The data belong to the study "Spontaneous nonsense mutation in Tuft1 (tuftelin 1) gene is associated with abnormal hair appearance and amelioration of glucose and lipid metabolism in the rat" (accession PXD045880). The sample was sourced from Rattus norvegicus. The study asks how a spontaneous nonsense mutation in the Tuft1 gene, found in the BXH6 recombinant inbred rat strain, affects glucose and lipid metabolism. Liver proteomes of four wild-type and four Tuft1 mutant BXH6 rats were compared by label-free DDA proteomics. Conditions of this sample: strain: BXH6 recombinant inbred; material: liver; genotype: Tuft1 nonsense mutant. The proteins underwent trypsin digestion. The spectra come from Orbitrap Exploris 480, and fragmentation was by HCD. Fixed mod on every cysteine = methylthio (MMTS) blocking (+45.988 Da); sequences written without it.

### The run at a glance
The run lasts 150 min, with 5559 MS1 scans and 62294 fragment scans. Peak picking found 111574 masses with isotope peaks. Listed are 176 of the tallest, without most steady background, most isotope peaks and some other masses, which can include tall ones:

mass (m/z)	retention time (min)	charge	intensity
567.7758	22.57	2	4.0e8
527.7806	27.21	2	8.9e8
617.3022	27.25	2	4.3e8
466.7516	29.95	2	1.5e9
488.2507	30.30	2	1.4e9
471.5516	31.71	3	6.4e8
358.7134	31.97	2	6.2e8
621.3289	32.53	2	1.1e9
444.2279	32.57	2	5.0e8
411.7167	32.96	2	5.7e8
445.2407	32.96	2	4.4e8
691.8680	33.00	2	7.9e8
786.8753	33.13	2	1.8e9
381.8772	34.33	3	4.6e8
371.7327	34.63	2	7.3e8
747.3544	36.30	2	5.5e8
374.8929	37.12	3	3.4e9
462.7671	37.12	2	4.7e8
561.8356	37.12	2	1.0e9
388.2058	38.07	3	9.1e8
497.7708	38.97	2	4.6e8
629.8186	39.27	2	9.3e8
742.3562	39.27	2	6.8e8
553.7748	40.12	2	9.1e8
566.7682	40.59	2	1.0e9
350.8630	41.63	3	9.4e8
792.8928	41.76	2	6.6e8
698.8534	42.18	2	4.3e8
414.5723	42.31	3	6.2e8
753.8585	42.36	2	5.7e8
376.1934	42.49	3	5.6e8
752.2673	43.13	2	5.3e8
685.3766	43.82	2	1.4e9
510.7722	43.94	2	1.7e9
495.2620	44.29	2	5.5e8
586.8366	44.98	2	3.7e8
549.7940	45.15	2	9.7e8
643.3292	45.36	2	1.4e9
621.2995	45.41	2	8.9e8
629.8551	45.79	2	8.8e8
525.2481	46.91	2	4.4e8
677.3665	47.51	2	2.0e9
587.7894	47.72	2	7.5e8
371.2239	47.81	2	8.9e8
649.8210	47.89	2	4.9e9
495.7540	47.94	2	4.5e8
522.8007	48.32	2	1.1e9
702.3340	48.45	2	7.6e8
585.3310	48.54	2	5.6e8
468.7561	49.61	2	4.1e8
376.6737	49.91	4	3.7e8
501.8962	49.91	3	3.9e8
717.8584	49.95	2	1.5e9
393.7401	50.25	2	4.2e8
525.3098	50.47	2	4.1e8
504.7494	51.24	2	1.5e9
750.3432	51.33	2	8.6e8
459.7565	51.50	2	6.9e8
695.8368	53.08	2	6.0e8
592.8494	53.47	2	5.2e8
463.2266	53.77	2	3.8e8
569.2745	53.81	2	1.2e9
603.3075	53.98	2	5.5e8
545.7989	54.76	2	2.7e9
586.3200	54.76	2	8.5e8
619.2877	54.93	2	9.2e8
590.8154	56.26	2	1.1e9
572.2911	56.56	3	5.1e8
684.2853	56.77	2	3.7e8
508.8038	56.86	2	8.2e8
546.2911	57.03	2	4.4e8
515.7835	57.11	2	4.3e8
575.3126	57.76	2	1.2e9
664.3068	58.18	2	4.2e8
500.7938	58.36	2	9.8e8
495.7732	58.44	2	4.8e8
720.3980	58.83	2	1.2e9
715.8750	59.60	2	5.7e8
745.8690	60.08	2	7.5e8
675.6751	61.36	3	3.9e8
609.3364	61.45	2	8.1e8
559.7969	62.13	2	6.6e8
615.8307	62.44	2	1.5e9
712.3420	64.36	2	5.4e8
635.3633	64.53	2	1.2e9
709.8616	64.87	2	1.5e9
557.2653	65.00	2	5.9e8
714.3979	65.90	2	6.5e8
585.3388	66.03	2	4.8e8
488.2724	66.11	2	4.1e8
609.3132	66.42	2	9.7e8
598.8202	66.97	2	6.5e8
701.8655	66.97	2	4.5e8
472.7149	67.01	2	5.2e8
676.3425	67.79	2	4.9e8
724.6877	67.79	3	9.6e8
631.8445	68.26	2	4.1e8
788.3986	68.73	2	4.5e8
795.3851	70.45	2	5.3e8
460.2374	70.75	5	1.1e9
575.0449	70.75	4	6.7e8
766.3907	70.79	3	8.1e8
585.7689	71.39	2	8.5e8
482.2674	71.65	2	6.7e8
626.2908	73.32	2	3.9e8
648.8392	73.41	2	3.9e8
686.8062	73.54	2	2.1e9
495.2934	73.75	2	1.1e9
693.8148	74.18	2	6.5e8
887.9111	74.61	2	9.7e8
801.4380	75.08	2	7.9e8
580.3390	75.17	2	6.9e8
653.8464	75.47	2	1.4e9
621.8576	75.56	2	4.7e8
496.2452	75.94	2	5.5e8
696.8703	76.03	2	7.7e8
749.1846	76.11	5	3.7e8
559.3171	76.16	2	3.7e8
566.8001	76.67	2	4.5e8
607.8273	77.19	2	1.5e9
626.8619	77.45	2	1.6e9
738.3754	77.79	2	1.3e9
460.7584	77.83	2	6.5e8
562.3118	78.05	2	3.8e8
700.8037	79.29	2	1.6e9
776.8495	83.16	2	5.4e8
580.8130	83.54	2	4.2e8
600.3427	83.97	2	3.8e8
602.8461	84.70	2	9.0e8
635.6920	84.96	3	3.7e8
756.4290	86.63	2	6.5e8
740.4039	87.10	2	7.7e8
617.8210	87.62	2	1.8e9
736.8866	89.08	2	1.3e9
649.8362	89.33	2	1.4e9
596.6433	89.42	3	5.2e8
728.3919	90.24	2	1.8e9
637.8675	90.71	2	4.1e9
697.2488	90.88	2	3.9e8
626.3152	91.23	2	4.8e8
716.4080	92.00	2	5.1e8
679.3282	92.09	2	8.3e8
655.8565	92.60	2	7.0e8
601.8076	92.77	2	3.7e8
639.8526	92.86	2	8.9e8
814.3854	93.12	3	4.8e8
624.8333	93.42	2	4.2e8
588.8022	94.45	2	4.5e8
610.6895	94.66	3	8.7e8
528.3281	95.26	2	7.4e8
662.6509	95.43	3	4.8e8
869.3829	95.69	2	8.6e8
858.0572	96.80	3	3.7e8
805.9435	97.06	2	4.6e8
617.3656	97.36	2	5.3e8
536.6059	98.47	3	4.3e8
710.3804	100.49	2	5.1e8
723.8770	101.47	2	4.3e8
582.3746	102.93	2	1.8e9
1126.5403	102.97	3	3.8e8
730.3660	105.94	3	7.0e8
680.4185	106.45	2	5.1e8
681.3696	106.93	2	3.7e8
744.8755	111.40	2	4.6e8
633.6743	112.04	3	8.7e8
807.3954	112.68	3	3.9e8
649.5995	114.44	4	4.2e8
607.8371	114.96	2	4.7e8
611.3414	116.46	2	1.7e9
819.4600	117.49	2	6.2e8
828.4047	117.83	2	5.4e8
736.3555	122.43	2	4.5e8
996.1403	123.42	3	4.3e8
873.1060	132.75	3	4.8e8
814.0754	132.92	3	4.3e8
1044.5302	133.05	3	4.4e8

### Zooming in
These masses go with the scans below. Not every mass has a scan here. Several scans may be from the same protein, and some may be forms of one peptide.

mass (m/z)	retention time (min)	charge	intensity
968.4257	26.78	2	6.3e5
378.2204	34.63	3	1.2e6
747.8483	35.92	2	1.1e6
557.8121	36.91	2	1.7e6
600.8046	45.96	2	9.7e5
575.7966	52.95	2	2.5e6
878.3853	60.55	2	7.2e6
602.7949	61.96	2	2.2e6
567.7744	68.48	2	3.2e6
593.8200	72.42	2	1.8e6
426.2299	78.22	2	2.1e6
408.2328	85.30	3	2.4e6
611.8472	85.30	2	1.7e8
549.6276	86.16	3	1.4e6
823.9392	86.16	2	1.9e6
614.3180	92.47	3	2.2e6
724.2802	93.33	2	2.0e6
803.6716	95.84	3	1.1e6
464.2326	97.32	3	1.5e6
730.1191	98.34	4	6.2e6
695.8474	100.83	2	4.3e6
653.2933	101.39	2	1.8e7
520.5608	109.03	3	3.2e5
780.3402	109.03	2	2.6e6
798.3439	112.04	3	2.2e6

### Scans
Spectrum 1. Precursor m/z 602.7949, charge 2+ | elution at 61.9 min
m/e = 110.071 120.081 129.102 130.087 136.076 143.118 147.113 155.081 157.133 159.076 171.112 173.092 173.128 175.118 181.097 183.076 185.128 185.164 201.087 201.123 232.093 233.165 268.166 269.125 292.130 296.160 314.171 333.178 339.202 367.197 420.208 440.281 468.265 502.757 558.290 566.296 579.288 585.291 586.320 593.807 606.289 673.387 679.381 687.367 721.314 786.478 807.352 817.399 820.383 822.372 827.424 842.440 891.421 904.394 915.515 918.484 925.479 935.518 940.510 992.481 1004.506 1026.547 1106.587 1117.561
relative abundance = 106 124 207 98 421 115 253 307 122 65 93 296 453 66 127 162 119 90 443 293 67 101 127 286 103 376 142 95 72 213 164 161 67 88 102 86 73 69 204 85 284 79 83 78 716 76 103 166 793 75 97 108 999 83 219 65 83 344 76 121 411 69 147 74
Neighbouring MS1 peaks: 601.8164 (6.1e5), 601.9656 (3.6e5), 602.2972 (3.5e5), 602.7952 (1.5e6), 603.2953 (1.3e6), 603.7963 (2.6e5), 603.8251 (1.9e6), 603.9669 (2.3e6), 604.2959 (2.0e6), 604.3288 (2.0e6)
Matched peaks:
| m/z | ion |
|---|---|
| 147.113 | y1 |
| 333.178 | y3 |
| 420.208 | y4 |
| 606.289 | y5 |
| 721.314 | y6 |
| 820.383 | y7 |
| 891.421 | y8 |
| 1004.506 | y9 |
| 502.757 | y9++ |
| 201.087 | b2 |
| 314.171 | b3 |
| 129.102 | y1-H2O |
| 130.087 | y1-NH3 |
| 183.076 | b2-H2O |
| 296.160 | b3-H2O |
| 367.197 | b4-H2O |
| 173.092 | a2 |
| 143.118 | internal AV-CO |
| 157.133 | internal AL-CO |
| 171.112 | internal AV |
| 185.128 | internal AL |
Hits:
1) EALAVDWSGEK (99%)
From: SUMO-activating enzyme subunit 1 (Sae1, Q6AXQ0)

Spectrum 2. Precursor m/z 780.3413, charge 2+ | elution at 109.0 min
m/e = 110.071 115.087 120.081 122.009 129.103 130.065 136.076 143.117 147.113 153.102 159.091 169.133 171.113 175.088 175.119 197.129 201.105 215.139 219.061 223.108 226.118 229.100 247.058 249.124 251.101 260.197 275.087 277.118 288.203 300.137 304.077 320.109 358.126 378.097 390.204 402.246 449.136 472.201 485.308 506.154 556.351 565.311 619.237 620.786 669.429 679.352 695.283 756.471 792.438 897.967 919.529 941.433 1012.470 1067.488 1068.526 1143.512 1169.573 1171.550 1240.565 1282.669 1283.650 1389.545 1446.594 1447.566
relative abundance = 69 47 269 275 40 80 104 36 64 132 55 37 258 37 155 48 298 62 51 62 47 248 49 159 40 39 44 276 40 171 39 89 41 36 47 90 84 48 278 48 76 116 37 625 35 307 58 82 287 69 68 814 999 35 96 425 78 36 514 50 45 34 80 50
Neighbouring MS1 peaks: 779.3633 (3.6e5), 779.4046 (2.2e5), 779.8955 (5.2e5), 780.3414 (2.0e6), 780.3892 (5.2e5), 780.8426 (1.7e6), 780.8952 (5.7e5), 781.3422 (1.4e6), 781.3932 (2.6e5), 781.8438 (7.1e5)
Matched peaks:
| m/z | ion |
|---|---|
| 175.119 | y1 |
| 288.203 | y2 |
| 402.246 | y3 |
| 565.311 | y4 |
| 679.352 | y5 |
| 792.438 | y6 |
| 941.433 | y7 |
| 1012.470 | y8 |
| 1143.512 | y9 |
| 1240.565 | y10 |
| 620.786 | y10++ |
| 695.283 | y11++ |
| 1446.594 | y12 |
| 171.113 | b2 |
| 320.109 | b3 |
| 619.237 | b6 |
| 153.102 | b2-H2O |
| 143.117 | a2 |
| 201.105 | internal PM-CO |
| 219.061 | internal CP-CO |
| 229.100 | internal PM |
| 247.058 | internal CP |
| 300.137 | internal PMA |
| 304.077 | internal GCP |
| 378.097 | internal CPM |
| 449.136 | internal CPMA |
| 136.076 | Imm-Y |
Hits:
1) LGCPMACLNYNIR (99%)
From: Long-chain fatty acid transport protein 2 (Slc27a2, P97524)

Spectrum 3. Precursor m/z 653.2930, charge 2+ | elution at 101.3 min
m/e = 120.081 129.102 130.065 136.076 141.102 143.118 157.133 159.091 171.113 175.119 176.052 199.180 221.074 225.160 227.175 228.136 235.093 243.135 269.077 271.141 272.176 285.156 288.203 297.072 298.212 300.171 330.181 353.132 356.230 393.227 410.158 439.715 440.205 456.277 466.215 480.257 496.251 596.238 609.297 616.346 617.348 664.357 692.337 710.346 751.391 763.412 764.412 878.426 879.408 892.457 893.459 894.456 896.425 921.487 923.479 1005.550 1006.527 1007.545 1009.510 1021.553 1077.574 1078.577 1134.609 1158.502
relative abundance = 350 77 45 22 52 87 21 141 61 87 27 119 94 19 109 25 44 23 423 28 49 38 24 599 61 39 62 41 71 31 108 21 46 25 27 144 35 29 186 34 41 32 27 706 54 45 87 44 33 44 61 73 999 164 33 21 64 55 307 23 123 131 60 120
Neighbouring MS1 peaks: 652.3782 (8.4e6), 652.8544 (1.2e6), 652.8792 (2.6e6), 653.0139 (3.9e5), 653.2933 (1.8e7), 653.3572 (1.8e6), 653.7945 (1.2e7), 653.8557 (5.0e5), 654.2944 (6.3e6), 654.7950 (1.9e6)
Matched peaks:
| m/z | ion |
|---|---|
| 175.119 | y1 |
| 393.227 | y3 |
| 480.257 | y4 |
| 609.297 | y5 |
| 710.346 | y6 |
| 896.425 | y7 |
| 1009.510 | y8 |
| 1158.502 | y9 |
| 297.072 | b2 |
| 410.158 | b3 |
| 596.238 | b4 |
| 692.337 | y6-H2O |
| 879.408 | y7-NH3 |
| 439.715 | y7-H2O++ |
| 440.205 | y7-NH3++ |
| 496.251 | y8-H2O++ |
| 269.077 | a2 |
| 272.176 | internal IW-CO |
| 300.171 | internal IW |
| 120.081 | Imm-F |
| 159.091 | Imm-W |
Hits:
1) FCIWTESAFR (99%)
From: Large ribosomal subunit protein uL4 (Rpl4, P50878)

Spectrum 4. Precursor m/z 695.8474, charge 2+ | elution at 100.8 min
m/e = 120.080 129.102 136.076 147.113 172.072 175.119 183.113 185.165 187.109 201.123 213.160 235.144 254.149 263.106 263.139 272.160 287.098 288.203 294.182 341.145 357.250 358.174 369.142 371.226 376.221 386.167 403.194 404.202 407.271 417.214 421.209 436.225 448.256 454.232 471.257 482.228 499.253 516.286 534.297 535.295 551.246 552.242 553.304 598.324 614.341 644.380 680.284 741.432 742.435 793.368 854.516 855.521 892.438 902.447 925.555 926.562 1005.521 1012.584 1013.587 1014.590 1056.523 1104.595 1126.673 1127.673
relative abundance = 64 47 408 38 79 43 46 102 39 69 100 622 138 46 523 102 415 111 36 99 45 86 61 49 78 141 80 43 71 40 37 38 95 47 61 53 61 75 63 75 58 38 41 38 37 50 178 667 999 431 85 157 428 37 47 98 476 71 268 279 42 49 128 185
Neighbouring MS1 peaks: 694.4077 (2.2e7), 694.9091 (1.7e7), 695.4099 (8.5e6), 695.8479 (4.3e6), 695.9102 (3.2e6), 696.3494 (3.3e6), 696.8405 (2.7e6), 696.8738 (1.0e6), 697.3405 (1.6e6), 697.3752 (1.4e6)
Matched peaks:
| m/z | ion |
|---|---|
| 175.119 | y1 |
| 288.203 | y2 |
| 551.246 | y4 |
| 680.284 | y5 |
| 793.368 | y6 |
| 892.438 | y7 |
| 1005.521 | y8 |
| 1104.595 | y9 |
| 172.072 | b2 |
| 287.098 | b3 |
| 386.167 | b4 |
| 499.253 | b5 |
| 598.324 | b6 |
| 369.142 | b4-NH3 |
| 482.228 | b5-NH3 |
| 358.174 | a4 |
| 471.257 | a5 |
Hits:
1) GNDVLVIECNLR (99%)
From: Carbamoyl-phosphate synthase [ammonia], mitochondrial (Cps1, P07756)
Likely interfering peptide: YVISAIPPVLGMK [z=2] - y1 147.113, b2 263.139, b3 376.221, y4 448.256, y6 644.380, y7 741.432, y8 854.516, y9 925.555, y10 1012.584

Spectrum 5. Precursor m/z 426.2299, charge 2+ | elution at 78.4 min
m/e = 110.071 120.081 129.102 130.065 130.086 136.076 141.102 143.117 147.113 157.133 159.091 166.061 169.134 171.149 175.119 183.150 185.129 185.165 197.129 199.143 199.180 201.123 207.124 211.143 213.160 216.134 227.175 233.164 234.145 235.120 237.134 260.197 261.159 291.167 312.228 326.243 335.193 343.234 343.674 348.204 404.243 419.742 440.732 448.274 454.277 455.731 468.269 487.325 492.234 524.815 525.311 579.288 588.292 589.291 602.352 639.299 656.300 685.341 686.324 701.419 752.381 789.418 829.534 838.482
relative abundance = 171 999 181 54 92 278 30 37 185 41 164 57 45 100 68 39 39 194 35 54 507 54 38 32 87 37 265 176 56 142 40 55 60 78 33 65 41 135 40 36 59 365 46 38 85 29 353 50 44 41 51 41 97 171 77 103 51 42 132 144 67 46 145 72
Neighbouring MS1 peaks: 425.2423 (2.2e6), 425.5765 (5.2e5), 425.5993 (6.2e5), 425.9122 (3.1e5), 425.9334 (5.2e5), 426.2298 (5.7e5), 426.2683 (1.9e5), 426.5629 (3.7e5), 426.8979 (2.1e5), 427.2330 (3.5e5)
Matched peaks:
| m/z | ion |
|---|---|
| 147.113 | y1 |
| 343.234 | y3 |
| 492.234 | y4 |
| 639.299 | y5 |
| 752.381 | y6 |
| 213.160 | b2 |
| 129.102 | y1-H2O |
| 130.086 | y1-NH3 |
| 185.165 | a2 |
| 120.081 | Imm-F |
Hits:
1) VLFCPVK (95%)
From: SUMO-activating enzyme subunit 1 (Sae1, Q6AXQ0)
Likely interfering peptide: LILPHVDVQLK [z=3] - b2 227.175, y2 260.197, y4 487.325, y5 602.352, y6 701.419, y7 838.482

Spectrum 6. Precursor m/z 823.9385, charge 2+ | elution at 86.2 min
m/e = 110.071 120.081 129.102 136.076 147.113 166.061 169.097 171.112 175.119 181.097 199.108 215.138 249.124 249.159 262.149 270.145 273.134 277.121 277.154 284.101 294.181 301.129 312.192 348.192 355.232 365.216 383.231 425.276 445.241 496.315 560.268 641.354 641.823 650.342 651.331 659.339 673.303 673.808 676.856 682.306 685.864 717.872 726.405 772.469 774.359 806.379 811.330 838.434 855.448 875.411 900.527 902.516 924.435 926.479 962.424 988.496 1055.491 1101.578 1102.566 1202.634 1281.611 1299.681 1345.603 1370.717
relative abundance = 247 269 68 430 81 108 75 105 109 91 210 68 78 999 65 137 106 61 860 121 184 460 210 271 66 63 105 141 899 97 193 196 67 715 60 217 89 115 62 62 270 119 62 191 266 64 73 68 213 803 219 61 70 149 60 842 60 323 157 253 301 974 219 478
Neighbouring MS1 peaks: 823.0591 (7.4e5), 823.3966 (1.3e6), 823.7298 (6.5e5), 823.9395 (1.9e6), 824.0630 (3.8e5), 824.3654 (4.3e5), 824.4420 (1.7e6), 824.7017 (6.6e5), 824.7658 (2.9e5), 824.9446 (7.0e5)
Matched peaks:
| m/z | ion |
|---|---|
| 147.113 | y1 |
| 560.268 | y5 |
| 659.339 | y6 |
| 774.359 | y7 |
| 875.411 | y8 |
| 988.496 | y9 |
| 1101.578 | y10 |
| 650.342 | y12++ |
| 1370.717 | y13 |
| 685.864 | y13++ |
| 277.154 | b2 |
| 348.192 | b3 |
| 445.241 | b4 |
| 1202.634 | b11 |
| 1299.681 | b12 |
| 129.102 | y1-H2O |
| 641.823 | y12-NH3++ |
| 676.856 | y13-H2O++ |
| 249.159 | a2 |
| 169.097 | internal AP |
| 171.112 | internal PT-CO |
| 181.097 | internal PT-H2O |
| 199.108 | internal PT |
| 215.138 | internal TI |
| 270.145 | internal APT |
| 294.181 | internal PTI-H2O |
| 312.192 | internal PTI |
| 383.231 | internal IAPT |
| 425.276 | internal PTIL |
| 641.354 | internal PTILTD |
| 136.076 | Imm-Y |
Hits:
1) YIAPTILTDVDPNSK (99%)
From: Aldehyde dehydrogenase family 3 member A2 (Aldh3a2, P30839)

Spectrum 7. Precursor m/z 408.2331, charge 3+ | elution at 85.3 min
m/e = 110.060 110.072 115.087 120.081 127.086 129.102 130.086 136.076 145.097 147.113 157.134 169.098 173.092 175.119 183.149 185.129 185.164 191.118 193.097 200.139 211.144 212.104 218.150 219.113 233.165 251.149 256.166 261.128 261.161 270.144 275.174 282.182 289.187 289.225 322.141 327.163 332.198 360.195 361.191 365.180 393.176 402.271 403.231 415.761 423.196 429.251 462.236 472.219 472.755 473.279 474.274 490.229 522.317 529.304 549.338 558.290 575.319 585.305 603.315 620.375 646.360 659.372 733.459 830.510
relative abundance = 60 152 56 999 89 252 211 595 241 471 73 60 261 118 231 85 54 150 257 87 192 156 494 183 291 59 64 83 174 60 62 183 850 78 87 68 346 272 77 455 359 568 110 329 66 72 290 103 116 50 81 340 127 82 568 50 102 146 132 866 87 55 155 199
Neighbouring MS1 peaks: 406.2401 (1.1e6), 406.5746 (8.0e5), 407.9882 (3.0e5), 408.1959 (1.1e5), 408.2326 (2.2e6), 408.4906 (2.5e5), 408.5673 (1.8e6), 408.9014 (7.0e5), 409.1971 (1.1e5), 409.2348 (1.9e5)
Matched peaks:
| m/z | ion |
|---|---|
| 147.113 | y1 |
| 218.150 | y2 |
| 289.187 | y3 |
| 145.097 | y3++ |
| 402.271 | y4 |
| 549.338 | y5 |
| 275.174 | y5++ |
| 620.375 | y6 |
| 733.459 | y7 |
| 830.510 | y8 |
| 415.761 | y8++ |
| 173.092 | b2 |
| 393.176 | b4 |
| 490.229 | b5 |
| 603.315 | b6 |
| 129.102 | y1-H2O |
| 130.086 | y1-NH3 |
| 200.139 | y2-H2O |
| 212.104 | b3-H2O |
| 472.219 | b5-H2O |
| 585.305 | b6-H2O |
| 365.180 | a4 |
| 462.236 | a5 |
| 575.319 | a6 |
| 157.134 | internal LA-CO |
| 183.149 | internal PL-CO |
| 185.129 | internal LA |
| 191.118 | internal AF-CO |
| 211.144 | internal PL |
| 219.113 | internal AF |
| 233.165 | internal FI-CO |
| 256.166 | internal IAA |
| 261.161 | internal FI |
| 282.182 | internal PLA |
| 322.141 | internal TGY |
| 332.198 | internal LAF |
| 403.231 | internal AFIA |
| 429.251 | internal PLAF |
| 120.081 | Imm-F |
| 136.076 | Imm-Y |
Hits:
1) ATGYPLAFIAAK (99%)
From: Carbamoyl-phosphate synthase [ammonia], mitochondrial (Cps1, P07756)

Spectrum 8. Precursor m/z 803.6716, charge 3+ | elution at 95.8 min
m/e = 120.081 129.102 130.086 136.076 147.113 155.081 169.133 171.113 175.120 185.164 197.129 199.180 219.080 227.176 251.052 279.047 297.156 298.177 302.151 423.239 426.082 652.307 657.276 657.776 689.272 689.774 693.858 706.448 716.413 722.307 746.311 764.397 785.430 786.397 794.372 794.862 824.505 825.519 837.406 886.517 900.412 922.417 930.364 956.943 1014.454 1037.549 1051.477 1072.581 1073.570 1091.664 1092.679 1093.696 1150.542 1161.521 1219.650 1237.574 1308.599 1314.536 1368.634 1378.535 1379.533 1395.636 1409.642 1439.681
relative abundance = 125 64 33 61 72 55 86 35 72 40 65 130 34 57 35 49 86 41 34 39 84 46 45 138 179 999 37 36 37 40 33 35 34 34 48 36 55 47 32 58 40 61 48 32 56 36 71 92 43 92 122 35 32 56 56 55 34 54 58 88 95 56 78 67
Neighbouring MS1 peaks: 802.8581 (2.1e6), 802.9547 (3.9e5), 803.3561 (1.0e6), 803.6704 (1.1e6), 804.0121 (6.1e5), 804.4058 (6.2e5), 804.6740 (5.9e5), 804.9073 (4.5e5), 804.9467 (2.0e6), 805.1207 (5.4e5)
Matched peaks:
| m/z | ion |
|---|---|
| 147.113 | y1 |
| 716.413 | y6 |
| 886.517 | y8 |
| 1072.581 | y10 |
| 1219.650 | y11 |
| 1368.634 | y12 |
| 1439.681 | y13 |
| 956.943 | y18++ |
| 279.047 | b2 |
| 426.082 | b3 |
| 129.102 | y1-H2O |
| 130.086 | y1-NH3 |
| 251.052 | a2 |
| 120.081 | Imm-F |
Hits:
1) CEM(+15.99)ASTGEVACFGEGIHTAFLK (90%)
From: Carbamoyl-phosphate synthase [ammonia], mitochondrial (Cps1, P07756)

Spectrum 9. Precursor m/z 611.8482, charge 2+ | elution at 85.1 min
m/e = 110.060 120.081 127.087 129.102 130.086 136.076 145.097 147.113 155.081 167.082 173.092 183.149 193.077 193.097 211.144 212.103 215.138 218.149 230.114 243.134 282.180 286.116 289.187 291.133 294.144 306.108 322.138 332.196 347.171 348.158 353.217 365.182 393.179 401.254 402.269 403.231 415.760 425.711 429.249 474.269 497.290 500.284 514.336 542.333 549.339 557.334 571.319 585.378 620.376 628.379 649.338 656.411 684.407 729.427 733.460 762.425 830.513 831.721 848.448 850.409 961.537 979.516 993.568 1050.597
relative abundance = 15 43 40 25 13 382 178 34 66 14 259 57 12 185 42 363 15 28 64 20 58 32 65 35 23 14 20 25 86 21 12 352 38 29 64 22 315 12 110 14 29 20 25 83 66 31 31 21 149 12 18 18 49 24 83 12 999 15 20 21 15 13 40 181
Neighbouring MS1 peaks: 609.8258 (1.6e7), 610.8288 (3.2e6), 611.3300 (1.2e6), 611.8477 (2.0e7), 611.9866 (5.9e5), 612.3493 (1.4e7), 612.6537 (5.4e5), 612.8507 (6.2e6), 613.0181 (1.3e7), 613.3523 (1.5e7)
Same neutral mass as scan 7, at another charge and at about the same time. The peaks in common include scan 7's y2, y3, y4, y5, y6, y7, y8 and y8++.
Matched peaks:
| m/z | ion |
|---|---|
| 147.113 | y1 |
| 218.149 | y2 |
| 289.187 | y3 |
| 402.269 | y4 |
| 549.339 | y5 |
| 620.376 | y6 |
| 733.460 | y7 |
| 830.513 | y8 |
| 415.760 | y8++ |
| 993.568 | y9 |
| 497.290 | y9++ |
| 1050.597 | y10 |
| 173.092 | b2 |
| 230.114 | b3 |
| 393.179 | b4 |
| 129.102 | y1-H2O |
| 130.086 | y1-NH3 |
| 155.081 | b2-H2O |
| 212.103 | b3-H2O |
| 145.097 | a2 |
| 365.182 | a4 |
| 183.149 | internal PL-CO |
| 211.144 | internal PL |
| 282.180 | internal PLA |
| 322.138 | internal TGY |
| 332.196 | internal LAF |
| 403.231 | internal AFIA |
| 429.249 | internal PLAF |
| 542.333 | internal PLAFI |
| 120.081 | Imm-F |
| 136.076 | Imm-Y |
Hits:
1) ATGYPLAFIAAK (99%)
From: Carbamoyl-phosphate synthase [ammonia], mitochondrial (Cps1, P07756)

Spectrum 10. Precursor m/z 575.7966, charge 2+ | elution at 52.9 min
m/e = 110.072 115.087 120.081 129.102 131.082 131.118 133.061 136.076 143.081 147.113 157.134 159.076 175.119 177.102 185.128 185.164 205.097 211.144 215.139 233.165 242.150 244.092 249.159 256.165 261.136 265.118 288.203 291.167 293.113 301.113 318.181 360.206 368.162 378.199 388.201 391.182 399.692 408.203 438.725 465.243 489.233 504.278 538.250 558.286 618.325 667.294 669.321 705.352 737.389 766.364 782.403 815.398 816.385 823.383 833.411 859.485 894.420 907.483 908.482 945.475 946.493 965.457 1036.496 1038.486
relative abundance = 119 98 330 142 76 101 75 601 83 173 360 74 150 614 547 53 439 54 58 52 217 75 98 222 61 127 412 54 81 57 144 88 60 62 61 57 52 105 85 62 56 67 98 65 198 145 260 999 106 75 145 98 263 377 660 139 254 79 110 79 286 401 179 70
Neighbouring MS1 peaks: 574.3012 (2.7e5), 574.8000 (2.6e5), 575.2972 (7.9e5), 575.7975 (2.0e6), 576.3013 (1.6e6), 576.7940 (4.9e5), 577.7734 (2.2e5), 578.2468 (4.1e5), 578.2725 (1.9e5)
Matched peaks:
| m/z | ion |
|---|---|
| 175.119 | y1 |
| 288.203 | y2 |
| 504.278 | y4 |
| 618.325 | y5 |
| 705.352 | y6 |
| 833.411 | y7 |
| 946.493 | y8 |
| 205.097 | b2 |
| 318.181 | b3 |
| 815.398 | y7-H2O |
| 816.385 | y7-NH3 |
| 408.203 | y7-H2O++ |
| 465.243 | y8-NH3++ |
| 177.102 | a2 |
| 242.150 | internal LQ |
| 120.081 | Imm-F |
Hits:
1) GFLQSNTDLR (99%)
From: RGD1565685 protein (Cxhxorf38, B1WBZ6)

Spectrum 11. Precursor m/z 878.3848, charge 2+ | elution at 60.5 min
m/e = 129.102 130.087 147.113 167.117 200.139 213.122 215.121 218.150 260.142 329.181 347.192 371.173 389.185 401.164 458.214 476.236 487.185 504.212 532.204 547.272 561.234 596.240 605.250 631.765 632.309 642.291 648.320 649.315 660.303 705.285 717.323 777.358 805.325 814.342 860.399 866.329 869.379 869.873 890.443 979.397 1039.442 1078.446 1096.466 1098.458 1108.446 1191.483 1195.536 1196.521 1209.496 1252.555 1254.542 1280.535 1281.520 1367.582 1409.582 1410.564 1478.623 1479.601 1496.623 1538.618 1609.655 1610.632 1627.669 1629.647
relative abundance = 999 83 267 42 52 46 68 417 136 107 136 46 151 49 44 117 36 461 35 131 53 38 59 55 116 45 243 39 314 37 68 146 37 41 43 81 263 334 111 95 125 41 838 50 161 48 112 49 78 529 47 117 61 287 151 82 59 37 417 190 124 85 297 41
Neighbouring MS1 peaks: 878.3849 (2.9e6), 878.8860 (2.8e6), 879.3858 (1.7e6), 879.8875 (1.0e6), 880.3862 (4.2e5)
Matched peaks:
| m/z | ion |
|---|---|
| 147.113 | y1 |
| 218.150 | y2 |
| 347.192 | y3 |
| 476.236 | y4 |
| 547.272 | y5 |
| 648.320 | y6 |
| 777.358 | y7 |
| 890.443 | y8 |
| 1039.442 | y9 |
| 1096.466 | y10 |
| 1195.536 | y11 |
| 1252.555 | y12 |
| 1367.582 | y13 |
| 1496.623 | y14 |
| 1627.669 | y15 |
| 814.342 | y15++ |
| 260.142 | b2 |
| 389.185 | b3 |
| 504.212 | b4 |
| 561.234 | b5 |
| 660.303 | b6 |
| 717.323 | b7 |
| 866.329 | b8 |
| 979.397 | b9 |
| 1108.446 | b10 |
| 1209.496 | b11 |
| 605.250 | b11++ |
| 1280.535 | b12 |
| 1409.582 | b13 |
| 705.285 | b13++ |
| 1538.618 | b14 |
| 1609.655 | b15 |
| 805.325 | b15++ |
| 129.102 | y1-H2O |
| 130.087 | y1-NH3 |
| 200.139 | y2-H2O |
| 329.181 | y3-H2O |
| 1078.446 | y10-H2O |
| 1478.623 | y14-H2O |
| 1479.601 | y14-NH3 |
| 1610.632 | y15-NH3 |
| 371.173 | b3-H2O |
| 487.185 | b4-NH3 |
| 642.291 | b6-H2O |
| 1191.483 | b11-H2O |
| 596.240 | b11-H2O++ |
| 631.765 | b12-H2O++ |
| 632.309 | a6 |
| 869.379 | p-H2O++ |
| 869.873 | p-NH3++ |
| 401.164 | internal EDGV |
Hits:
1) KMEDGVGCLETAEEAK (99%)
From: Myosin-9 (Myh9, Q62812)

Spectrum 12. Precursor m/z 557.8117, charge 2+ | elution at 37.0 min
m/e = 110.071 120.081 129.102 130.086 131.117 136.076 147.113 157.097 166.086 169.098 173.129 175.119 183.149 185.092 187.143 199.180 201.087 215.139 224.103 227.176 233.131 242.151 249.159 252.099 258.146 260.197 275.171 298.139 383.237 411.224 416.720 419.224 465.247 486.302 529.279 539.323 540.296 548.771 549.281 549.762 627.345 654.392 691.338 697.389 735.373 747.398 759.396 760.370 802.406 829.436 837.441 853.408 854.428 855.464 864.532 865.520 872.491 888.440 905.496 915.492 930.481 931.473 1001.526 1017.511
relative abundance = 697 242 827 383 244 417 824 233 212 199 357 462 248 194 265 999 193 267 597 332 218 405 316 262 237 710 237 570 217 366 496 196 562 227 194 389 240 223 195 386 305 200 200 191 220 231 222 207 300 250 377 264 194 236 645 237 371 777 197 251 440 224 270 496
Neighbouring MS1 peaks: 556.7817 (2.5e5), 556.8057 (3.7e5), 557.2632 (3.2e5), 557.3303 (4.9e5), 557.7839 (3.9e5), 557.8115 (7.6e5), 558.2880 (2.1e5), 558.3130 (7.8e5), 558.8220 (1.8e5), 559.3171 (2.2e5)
Matched peaks:
| m/z | ion |
|---|---|
| 147.113 | y1 |
| 275.171 | y2 |
| 759.396 | y6 |
| 888.440 | y7 |
| 1001.526 | y8 |
| 227.176 | b2 |
| 129.102 | y1-H2O |
| 130.086 | y1-NH3 |
| 258.146 | y2-NH3 |
| 627.345 | y5-H2O |
| 199.180 | a2 |
Hits:
1) LLENEQLQK (99%)
From: GRIP and coiled-coil domain-containing protein 2 (Gcc2, D3ZZL9)

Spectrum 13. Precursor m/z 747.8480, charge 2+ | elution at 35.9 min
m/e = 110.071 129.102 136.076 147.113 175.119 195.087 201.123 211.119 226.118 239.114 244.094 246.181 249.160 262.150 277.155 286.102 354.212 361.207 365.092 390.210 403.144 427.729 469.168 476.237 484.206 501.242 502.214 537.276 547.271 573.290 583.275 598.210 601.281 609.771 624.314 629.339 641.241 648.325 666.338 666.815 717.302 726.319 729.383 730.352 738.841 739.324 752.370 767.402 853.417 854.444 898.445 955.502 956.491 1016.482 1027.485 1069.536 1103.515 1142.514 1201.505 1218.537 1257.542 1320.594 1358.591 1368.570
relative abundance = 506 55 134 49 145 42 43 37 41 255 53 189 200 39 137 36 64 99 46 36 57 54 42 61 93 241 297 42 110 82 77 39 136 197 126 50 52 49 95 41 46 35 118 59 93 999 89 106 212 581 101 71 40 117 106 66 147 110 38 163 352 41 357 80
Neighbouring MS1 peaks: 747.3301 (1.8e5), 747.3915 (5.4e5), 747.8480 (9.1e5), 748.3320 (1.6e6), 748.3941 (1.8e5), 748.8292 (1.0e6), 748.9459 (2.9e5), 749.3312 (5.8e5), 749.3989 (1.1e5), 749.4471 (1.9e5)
Matched peaks:
| m/z | ion |
|---|---|
| 175.119 | y1 |
| 501.242 | y4 |
| 629.339 | y5 |
| 854.444 | y7 |
| 427.729 | y7++ |
| 955.502 | y8 |
| 1069.536 | y9 |
| 1218.537 | y10 |
| 609.771 | y10++ |
| 277.155 | b2 |
| 641.241 | b5 |
| 1201.505 | y10-NH3 |
| 249.160 | a2 |
| 738.841 | p-H2O++ |
| 739.324 | p-NH3++ |
| 226.118 | internal PQ |
| 354.212 | internal PQK |
| 136.076 | Imm-Y |
Hits:
1) YLCNTPQKPNDR (99%)
From: Long-chain fatty acid transport protein 2 (Slc27a2, P97524)

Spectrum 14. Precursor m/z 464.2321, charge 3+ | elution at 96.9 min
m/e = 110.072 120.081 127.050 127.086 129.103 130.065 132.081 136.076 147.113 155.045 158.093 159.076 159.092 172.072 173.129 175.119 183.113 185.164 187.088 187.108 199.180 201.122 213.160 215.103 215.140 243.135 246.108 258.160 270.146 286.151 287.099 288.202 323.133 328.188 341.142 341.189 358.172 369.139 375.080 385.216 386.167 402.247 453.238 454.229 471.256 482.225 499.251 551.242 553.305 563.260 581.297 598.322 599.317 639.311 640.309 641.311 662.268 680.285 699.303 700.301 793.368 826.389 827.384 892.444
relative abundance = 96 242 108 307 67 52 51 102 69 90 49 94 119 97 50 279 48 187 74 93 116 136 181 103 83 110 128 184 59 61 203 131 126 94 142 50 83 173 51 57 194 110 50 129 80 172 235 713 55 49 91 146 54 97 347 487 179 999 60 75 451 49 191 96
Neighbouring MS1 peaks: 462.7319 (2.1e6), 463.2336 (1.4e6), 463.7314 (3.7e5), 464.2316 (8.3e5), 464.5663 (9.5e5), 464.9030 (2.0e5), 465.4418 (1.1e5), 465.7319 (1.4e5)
The same neutral mass as scan 4, at another charge, but 4 min earlier. The peaks in common include that scan's b5, b6, y1, y2, y4, y5, y6 and y7.
Matched peaks:
| m/z | ion |
|---|---|
| 175.119 | y1 |
| 288.202 | y2 |
| 402.247 | y3 |
| 551.242 | y4 |
| 680.285 | y5 |
| 793.368 | y6 |
| 892.444 | y7 |
| 172.072 | b2 |
| 287.099 | b3 |
| 386.167 | b4 |
| 499.251 | b5 |
| 598.322 | b6 |
| 158.093 | y1-NH3 |
| 385.216 | y3-NH3 |
| 662.268 | y5-H2O |
| 155.045 | b2-NH3 |
| 369.139 | b4-NH3 |
| 482.225 | b5-NH3 |
| 581.297 | b6-NH3 |
| 358.172 | a4 |
| 471.256 | a5 |
| 185.164 | internal VL-CO |
| 187.108 | internal DV-CO |
| 213.160 | internal VL |
| 215.103 | internal DV |
| 215.140 | internal IE-CO |
| 243.135 | internal IE |
| 328.188 | internal DVL |
Hits:
1) GNDVLVIECNLR (99%)
From: Carbamoyl-phosphate synthase [ammonia], mitochondrial (Cps1, P07756)

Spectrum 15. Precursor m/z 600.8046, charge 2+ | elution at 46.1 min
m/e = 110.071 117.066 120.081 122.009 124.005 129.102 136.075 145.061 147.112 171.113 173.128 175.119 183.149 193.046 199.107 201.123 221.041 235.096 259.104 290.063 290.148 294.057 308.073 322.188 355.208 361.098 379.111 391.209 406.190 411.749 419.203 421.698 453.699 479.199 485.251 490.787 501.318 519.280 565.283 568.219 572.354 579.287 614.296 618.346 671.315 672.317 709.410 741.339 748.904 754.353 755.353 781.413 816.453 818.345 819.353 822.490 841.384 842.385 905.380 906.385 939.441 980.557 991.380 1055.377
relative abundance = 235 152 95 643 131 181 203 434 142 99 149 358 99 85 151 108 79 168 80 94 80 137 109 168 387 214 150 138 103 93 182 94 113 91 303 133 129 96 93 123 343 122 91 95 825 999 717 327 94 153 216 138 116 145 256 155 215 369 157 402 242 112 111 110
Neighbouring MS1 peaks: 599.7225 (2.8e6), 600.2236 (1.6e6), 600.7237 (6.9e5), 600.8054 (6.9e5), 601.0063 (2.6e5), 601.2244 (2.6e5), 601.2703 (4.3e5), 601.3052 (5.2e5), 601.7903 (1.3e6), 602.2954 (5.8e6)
Matched peaks:
| m/z | ion |
|---|---|
| 175.119 | y1 |
| 501.318 | y4 |
| 572.354 | y5 |
| 709.410 | y6 |
| 355.208 | y6++ |
| 822.490 | y7 |
| 411.749 | y7++ |
| 980.557 | y9 |
| 490.787 | y9++ |
| 565.283 | y10++ |
| 221.041 | b2 |
| 308.073 | b3 |
| 379.111 | b4 |
| 290.063 | b3-H2O |
| 361.098 | b4-H2O |
| 193.046 | a2 |
| 322.188 | internal AIH |
| 110.071 | Imm-H |
Hits:
1) ACSAIHAVNLR (99%)
From: Protein flightless-1 homolog (Flii, Q5RKI5)

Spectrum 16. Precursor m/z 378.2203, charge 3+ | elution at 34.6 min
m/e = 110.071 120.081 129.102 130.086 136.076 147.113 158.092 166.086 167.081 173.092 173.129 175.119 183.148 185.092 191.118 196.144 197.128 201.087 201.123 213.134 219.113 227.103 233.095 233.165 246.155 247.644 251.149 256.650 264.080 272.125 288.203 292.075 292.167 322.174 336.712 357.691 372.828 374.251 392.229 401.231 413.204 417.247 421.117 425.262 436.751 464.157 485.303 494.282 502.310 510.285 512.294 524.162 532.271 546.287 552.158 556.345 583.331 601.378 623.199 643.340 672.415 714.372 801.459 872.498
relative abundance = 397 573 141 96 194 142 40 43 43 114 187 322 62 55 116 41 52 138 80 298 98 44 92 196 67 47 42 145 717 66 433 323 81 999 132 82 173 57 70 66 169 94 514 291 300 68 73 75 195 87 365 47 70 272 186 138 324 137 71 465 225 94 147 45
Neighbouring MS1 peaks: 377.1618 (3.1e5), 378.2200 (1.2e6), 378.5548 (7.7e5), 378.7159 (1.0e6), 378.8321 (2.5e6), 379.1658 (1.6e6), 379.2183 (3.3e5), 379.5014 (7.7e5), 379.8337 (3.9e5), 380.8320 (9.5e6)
Matched peaks:
| m/z | ion |
|---|---|
| 175.119 | y1 |
| 246.155 | y2 |
| 374.251 | y3 |
| 502.310 | y4 |
| 601.378 | y5 |
| 672.415 | y6 |
| 336.712 | y6++ |
| 801.459 | y7 |
| 401.231 | y7++ |
| 872.498 | y8 |
| 436.751 | y8++ |
| 510.285 | y9++ |
| 532.271 | b5 |
| 158.092 | y1-NH3 |
| 392.229 | y7-H2O++ |
| 233.165 | a2 |
| 272.125 | internal AEA |
| 120.081 | Imm-F |
Hits:
1) LFAEAVQKAR (99%)
From: Carbamoyl-phosphate synthase [ammonia], mitochondrial (Cps1, P07756)

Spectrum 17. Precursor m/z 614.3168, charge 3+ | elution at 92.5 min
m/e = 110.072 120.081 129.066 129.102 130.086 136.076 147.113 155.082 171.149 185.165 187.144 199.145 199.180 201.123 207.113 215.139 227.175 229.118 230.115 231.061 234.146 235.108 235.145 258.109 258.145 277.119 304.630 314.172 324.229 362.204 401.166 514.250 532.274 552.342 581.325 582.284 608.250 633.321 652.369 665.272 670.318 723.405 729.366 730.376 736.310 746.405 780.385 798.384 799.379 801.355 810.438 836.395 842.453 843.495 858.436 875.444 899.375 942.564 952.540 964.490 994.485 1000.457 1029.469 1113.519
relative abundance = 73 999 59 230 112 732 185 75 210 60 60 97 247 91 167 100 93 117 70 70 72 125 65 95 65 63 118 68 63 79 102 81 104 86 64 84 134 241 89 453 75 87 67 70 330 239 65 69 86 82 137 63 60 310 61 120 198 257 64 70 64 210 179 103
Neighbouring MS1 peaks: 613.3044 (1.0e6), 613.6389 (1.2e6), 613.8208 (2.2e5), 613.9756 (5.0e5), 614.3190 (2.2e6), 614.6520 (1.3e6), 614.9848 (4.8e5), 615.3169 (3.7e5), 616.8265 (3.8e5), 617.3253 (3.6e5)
Matched peaks:
| m/z | ion |
|---|---|
| 147.113 | y1 |
| 362.204 | y3 |
| 608.250 | y5 |
| 304.630 | y5++ |
| 665.272 | y6 |
| 736.310 | y7 |
| 899.375 | y8 |
| 670.318 | y12++ |
| 843.495 | b7 |
| 942.564 | b8 |
| 129.102 | y1-H2O |
| 130.086 | y1-NH3 |
| 258.145 | y2-NH3 |
| 324.229 | internal PLL |
| 136.076 | Imm-Y |
Hits:
1) KYPLLIDVYAGPCSQK (99%)
From: Dipeptidyl peptidase 4 (Dpp4, P14740)

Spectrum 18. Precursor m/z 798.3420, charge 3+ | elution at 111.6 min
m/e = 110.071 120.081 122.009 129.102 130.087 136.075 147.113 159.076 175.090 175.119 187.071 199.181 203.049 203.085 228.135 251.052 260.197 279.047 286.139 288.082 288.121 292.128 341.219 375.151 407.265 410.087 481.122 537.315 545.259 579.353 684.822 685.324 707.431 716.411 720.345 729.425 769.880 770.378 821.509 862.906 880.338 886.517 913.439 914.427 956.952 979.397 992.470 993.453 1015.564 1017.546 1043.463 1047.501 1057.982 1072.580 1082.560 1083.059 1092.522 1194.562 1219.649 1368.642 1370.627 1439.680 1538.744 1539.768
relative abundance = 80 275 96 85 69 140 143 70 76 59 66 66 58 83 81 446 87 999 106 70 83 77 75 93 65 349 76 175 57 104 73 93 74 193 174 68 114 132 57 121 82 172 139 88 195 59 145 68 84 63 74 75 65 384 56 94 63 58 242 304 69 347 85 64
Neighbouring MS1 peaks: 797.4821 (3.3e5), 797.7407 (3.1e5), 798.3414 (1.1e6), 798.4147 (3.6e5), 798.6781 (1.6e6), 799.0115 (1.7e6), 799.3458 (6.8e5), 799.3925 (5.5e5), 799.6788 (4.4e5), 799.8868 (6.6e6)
Against scan 8, this peptide measures about 15.99 Da lighter. The peaks in common include that scan's y1, y6, y8, y10, y11, y12, y13 and y18++. Moved by the same mass: scan 8's b3 to 410.087.
Matched peaks:
| m/z | ion |
|---|---|
| 147.113 | y1 |
| 260.197 | y2 |
| 407.265 | y3 |
| 579.353 | y5 |
| 716.411 | y6 |
| 886.517 | y8 |
| 1015.564 | y9 |
| 1072.580 | y10 |
| 1219.649 | y11 |
| 1368.642 | y12 |
| 684.822 | y12++ |
| 1439.680 | y13 |
| 720.345 | y13++ |
| 1538.744 | y14 |
| 769.880 | y14++ |
| 862.906 | y16++ |
| 913.439 | y17++ |
| 956.952 | y18++ |
| 992.470 | y19++ |
| 1057.982 | y20++ |
| 279.047 | b2 |
| 410.087 | b3 |
| 481.122 | b4 |
| 129.102 | y1-H2O |
| 130.087 | y1-NH3 |
| 122.009 | a1 |
| 251.052 | a2 |
| 159.076 | internal AS |
| 175.090 | internal MA-CO |
| 187.071 | internal GE |
| 203.085 | internal MA |
| 286.139 | internal GEV |
| 288.121 | internal TGE |
| 375.151 | internal STGE |
| 110.071 | Imm-H |
| 120.081 | Imm-F |
| 685.324 | y12++ iso1 |
| 770.378 | y14++ iso1 |
Hits:
1) CEMASTGEVACFGEGIHTAFLK (99%)
From: Carbamoyl-phosphate synthase [ammonia], mitochondrial (Cps1, P07756)

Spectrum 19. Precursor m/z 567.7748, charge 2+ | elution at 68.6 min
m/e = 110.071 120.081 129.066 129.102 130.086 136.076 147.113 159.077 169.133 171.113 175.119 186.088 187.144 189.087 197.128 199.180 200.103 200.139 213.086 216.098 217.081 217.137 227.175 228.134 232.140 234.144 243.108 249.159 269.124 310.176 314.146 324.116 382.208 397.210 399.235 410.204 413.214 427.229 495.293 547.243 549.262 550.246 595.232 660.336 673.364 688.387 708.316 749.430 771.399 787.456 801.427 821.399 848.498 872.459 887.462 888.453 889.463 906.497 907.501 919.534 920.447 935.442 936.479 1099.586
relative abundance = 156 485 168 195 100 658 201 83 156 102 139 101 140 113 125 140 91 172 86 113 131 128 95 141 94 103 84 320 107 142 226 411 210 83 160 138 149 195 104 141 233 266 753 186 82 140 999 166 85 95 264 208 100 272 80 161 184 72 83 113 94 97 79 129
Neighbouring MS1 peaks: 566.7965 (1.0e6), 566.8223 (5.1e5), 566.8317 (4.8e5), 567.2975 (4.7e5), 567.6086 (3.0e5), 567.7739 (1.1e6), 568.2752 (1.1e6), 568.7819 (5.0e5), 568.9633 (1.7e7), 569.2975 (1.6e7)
Matched peaks: none made
Hits: unidentified

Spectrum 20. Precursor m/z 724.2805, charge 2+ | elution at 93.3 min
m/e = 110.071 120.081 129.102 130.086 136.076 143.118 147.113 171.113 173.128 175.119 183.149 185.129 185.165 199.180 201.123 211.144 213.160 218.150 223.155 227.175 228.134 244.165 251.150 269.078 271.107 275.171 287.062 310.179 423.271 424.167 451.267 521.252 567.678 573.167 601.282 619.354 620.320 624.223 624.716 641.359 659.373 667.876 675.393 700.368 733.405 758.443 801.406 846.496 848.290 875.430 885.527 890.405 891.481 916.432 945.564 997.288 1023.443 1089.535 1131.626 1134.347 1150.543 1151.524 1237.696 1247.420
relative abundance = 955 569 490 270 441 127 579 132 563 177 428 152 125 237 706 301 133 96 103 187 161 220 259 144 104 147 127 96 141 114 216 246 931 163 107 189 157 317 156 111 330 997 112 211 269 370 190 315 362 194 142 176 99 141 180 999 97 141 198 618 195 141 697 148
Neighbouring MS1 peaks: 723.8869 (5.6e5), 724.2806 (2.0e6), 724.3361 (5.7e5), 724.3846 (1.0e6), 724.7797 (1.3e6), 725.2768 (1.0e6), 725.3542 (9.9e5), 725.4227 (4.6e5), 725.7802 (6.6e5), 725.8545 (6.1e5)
Matched peaks:
| m/z | ion |
|---|---|
| 147.113 | y1 |
| 218.150 | y2 |
| 275.171 | y3 |
| 424.167 | y4 |
| 573.167 | y5 |
| 848.290 | y7 |
| 997.288 | y8 |
| 1134.347 | y9 |
| 567.678 | y9++ |
| 624.223 | y10++ |
| 201.123 | b2 |
| 451.267 | b4 |
| 129.102 | y1-H2O |
| 130.086 | y1-NH3 |
| 173.128 | a2 |
| 423.271 | a4 |
| 199.180 | internal LL-CO |
| 223.155 | internal LH-CO |
| 227.175 | internal LL |
| 251.150 | internal LH |
| 287.062 | internal HC |
| 110.071 | Imm-H |
| 120.081 | Imm-F |
Hits:
1) SLLHCFQCCGAK (99%)
From: Long-chain fatty acid transport protein 2 (Slc27a2, P97524)

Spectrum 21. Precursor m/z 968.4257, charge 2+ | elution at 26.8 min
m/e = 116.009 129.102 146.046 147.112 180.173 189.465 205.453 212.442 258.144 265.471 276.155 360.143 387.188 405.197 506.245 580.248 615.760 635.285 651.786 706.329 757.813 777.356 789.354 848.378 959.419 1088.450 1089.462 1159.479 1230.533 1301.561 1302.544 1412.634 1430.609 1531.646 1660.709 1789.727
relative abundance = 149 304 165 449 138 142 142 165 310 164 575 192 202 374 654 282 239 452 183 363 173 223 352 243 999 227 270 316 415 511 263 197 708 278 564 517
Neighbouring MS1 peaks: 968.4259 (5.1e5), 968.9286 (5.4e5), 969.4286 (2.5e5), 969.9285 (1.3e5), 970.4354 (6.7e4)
Matched peaks:
| m/z | ion |
|---|---|
| 147.112 | y1 |
| 276.155 | y2 |
| 405.197 | y3 |
| 506.245 | y4 |
| 635.285 | y5 |
| 706.329 | y6 |
| 777.356 | y7 |
| 789.354 | y14++ |
| 959.419 | b9 |
| 1088.450 | b10 |
| 1159.479 | b11 |
| 580.248 | b11++ |
| 1230.533 | b12 |
| 615.760 | b12++ |
| 1301.561 | b13 |
| 1430.609 | b14 |
| 1531.646 | b15 |
| 1660.709 | b16 |
| 1789.727 | b17 |
| 129.102 | y1-H2O |
| 258.144 | y2-H2O |
| 387.188 | y3-H2O |
| 1089.462 | y10-NH3 |
| 757.813 | b15-NH3++ |
| 360.143 | internal ETE |
Hits:
1) ASAEGREEEEAAAETEEK (99%)
From: Protein flightless-1 homolog (Flii, Q5RKI5)

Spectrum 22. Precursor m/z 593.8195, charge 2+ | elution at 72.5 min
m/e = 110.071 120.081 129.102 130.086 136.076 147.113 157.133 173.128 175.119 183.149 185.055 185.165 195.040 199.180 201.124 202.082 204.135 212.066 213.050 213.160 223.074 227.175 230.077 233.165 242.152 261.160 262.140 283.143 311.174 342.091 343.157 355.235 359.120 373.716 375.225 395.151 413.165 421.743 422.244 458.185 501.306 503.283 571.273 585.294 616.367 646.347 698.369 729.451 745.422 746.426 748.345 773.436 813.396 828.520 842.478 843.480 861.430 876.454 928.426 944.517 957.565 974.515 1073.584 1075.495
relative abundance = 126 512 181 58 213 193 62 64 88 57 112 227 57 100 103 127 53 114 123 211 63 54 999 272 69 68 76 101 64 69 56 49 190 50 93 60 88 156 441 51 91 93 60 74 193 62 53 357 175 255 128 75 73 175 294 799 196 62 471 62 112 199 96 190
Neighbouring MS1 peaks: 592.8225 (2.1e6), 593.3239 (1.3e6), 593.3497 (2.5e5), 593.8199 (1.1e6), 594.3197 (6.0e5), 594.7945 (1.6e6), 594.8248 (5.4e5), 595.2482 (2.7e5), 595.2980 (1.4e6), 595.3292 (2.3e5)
Matched peaks:
| m/z | ion |
|---|---|
| 147.113 | y1 |
| 262.140 | y2 |
| 375.225 | y3 |
| 503.283 | y4 |
| 616.367 | y5 |
| 729.451 | y6 |
| 828.520 | y7 |
| 957.565 | y8 |
| 230.077 | b2 |
| 359.120 | b3 |
| 458.185 | b4 |
| 571.273 | b5 |
| 129.102 | y1-H2O |
| 130.086 | y1-NH3 |
| 212.066 | b2-H2O |
| 213.050 | b2-NH3 |
| 342.091 | b3-NH3 |
| 202.082 | a2 |
| 355.235 | internal LLQ |
Hits:
1) DNEVLLQIDK (99%)
From: TBC1 domain family, member 13 (Tbc1d13, A0ABK0LAM5)

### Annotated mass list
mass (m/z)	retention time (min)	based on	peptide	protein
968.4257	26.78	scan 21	ASAEGREEEEAAAETEEK	Flii
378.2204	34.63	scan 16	LFAEAVQKAR	Cps1
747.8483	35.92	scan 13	YLCNTPQKPNDR	Slc27a2
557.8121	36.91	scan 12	LLENEQLQK	Gcc2
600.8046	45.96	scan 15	ACSAIHAVNLR	Flii
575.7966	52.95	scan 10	GFLQSNTDLR	Cxhxorf38
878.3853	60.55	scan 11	KMEDGVGCLETAEEAK	Myh9
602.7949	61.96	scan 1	EALAVDWSGEK	Sae1
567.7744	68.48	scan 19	unknown	-
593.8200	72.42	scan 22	DNEVLLQIDK	Tbc1d13
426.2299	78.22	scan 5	VLFCPVK	Sae1
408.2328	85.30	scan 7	ATGYPLAFIAAK	Cps1
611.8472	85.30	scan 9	ATGYPLAFIAAK	Cps1
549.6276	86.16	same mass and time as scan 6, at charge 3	YIAPTILTDVDPNSK	Aldh3a2
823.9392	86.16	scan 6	YIAPTILTDVDPNSK	Aldh3a2
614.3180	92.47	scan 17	KYPLLIDVYAGPCSQK	Dpp4
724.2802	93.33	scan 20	SLLHCFQCCGAK	Slc27a2
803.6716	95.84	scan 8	CEM(+15.99)ASTGEVACFGEGIHTAFLK	Cps1
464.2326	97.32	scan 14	GNDVLVIECNLR	Cps1
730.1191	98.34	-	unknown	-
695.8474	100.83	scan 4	GNDVLVIECNLR	Cps1
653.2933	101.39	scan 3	FCIWTESAFR	Rpl4
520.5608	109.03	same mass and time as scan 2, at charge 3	LGCPMACLNYNIR	Slc27a2
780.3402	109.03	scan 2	LGCPMACLNYNIR	Slc27a2
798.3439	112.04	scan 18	CEMASTGEVACFGEGIHTAFLK	Cps1

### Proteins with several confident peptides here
- Scans 1 and 5: 2 peptides of SUMO-activating enzyme subunit 1 (Sae1, Q6AXQ0). These scans cover residues 214-231 of its 349 residues.
- Scans 2, 13 and 20: 3 peptides of Long-chain fatty acid transport protein 2 (Slc27a2, P97524). These scans cover residues 127-139, 142-153 and 318-329 of its 620 residues.
- Scans 4, 7, 8, 9, 14, 16 and 18: 4 peptides of Carbamoyl-phosphate synthase [ammonia], mitochondrial (Cps1, P07756). These scans cover residues 729-740, 1248-1259, 1327-1348 and 1472-1481 of its 1500 residues.
- Scans 15 and 21: 2 peptides of Protein flightless-1 homolog (Flii, Q5RKI5). These scans cover residues 559-569 and 959-976 of its 1270 residues.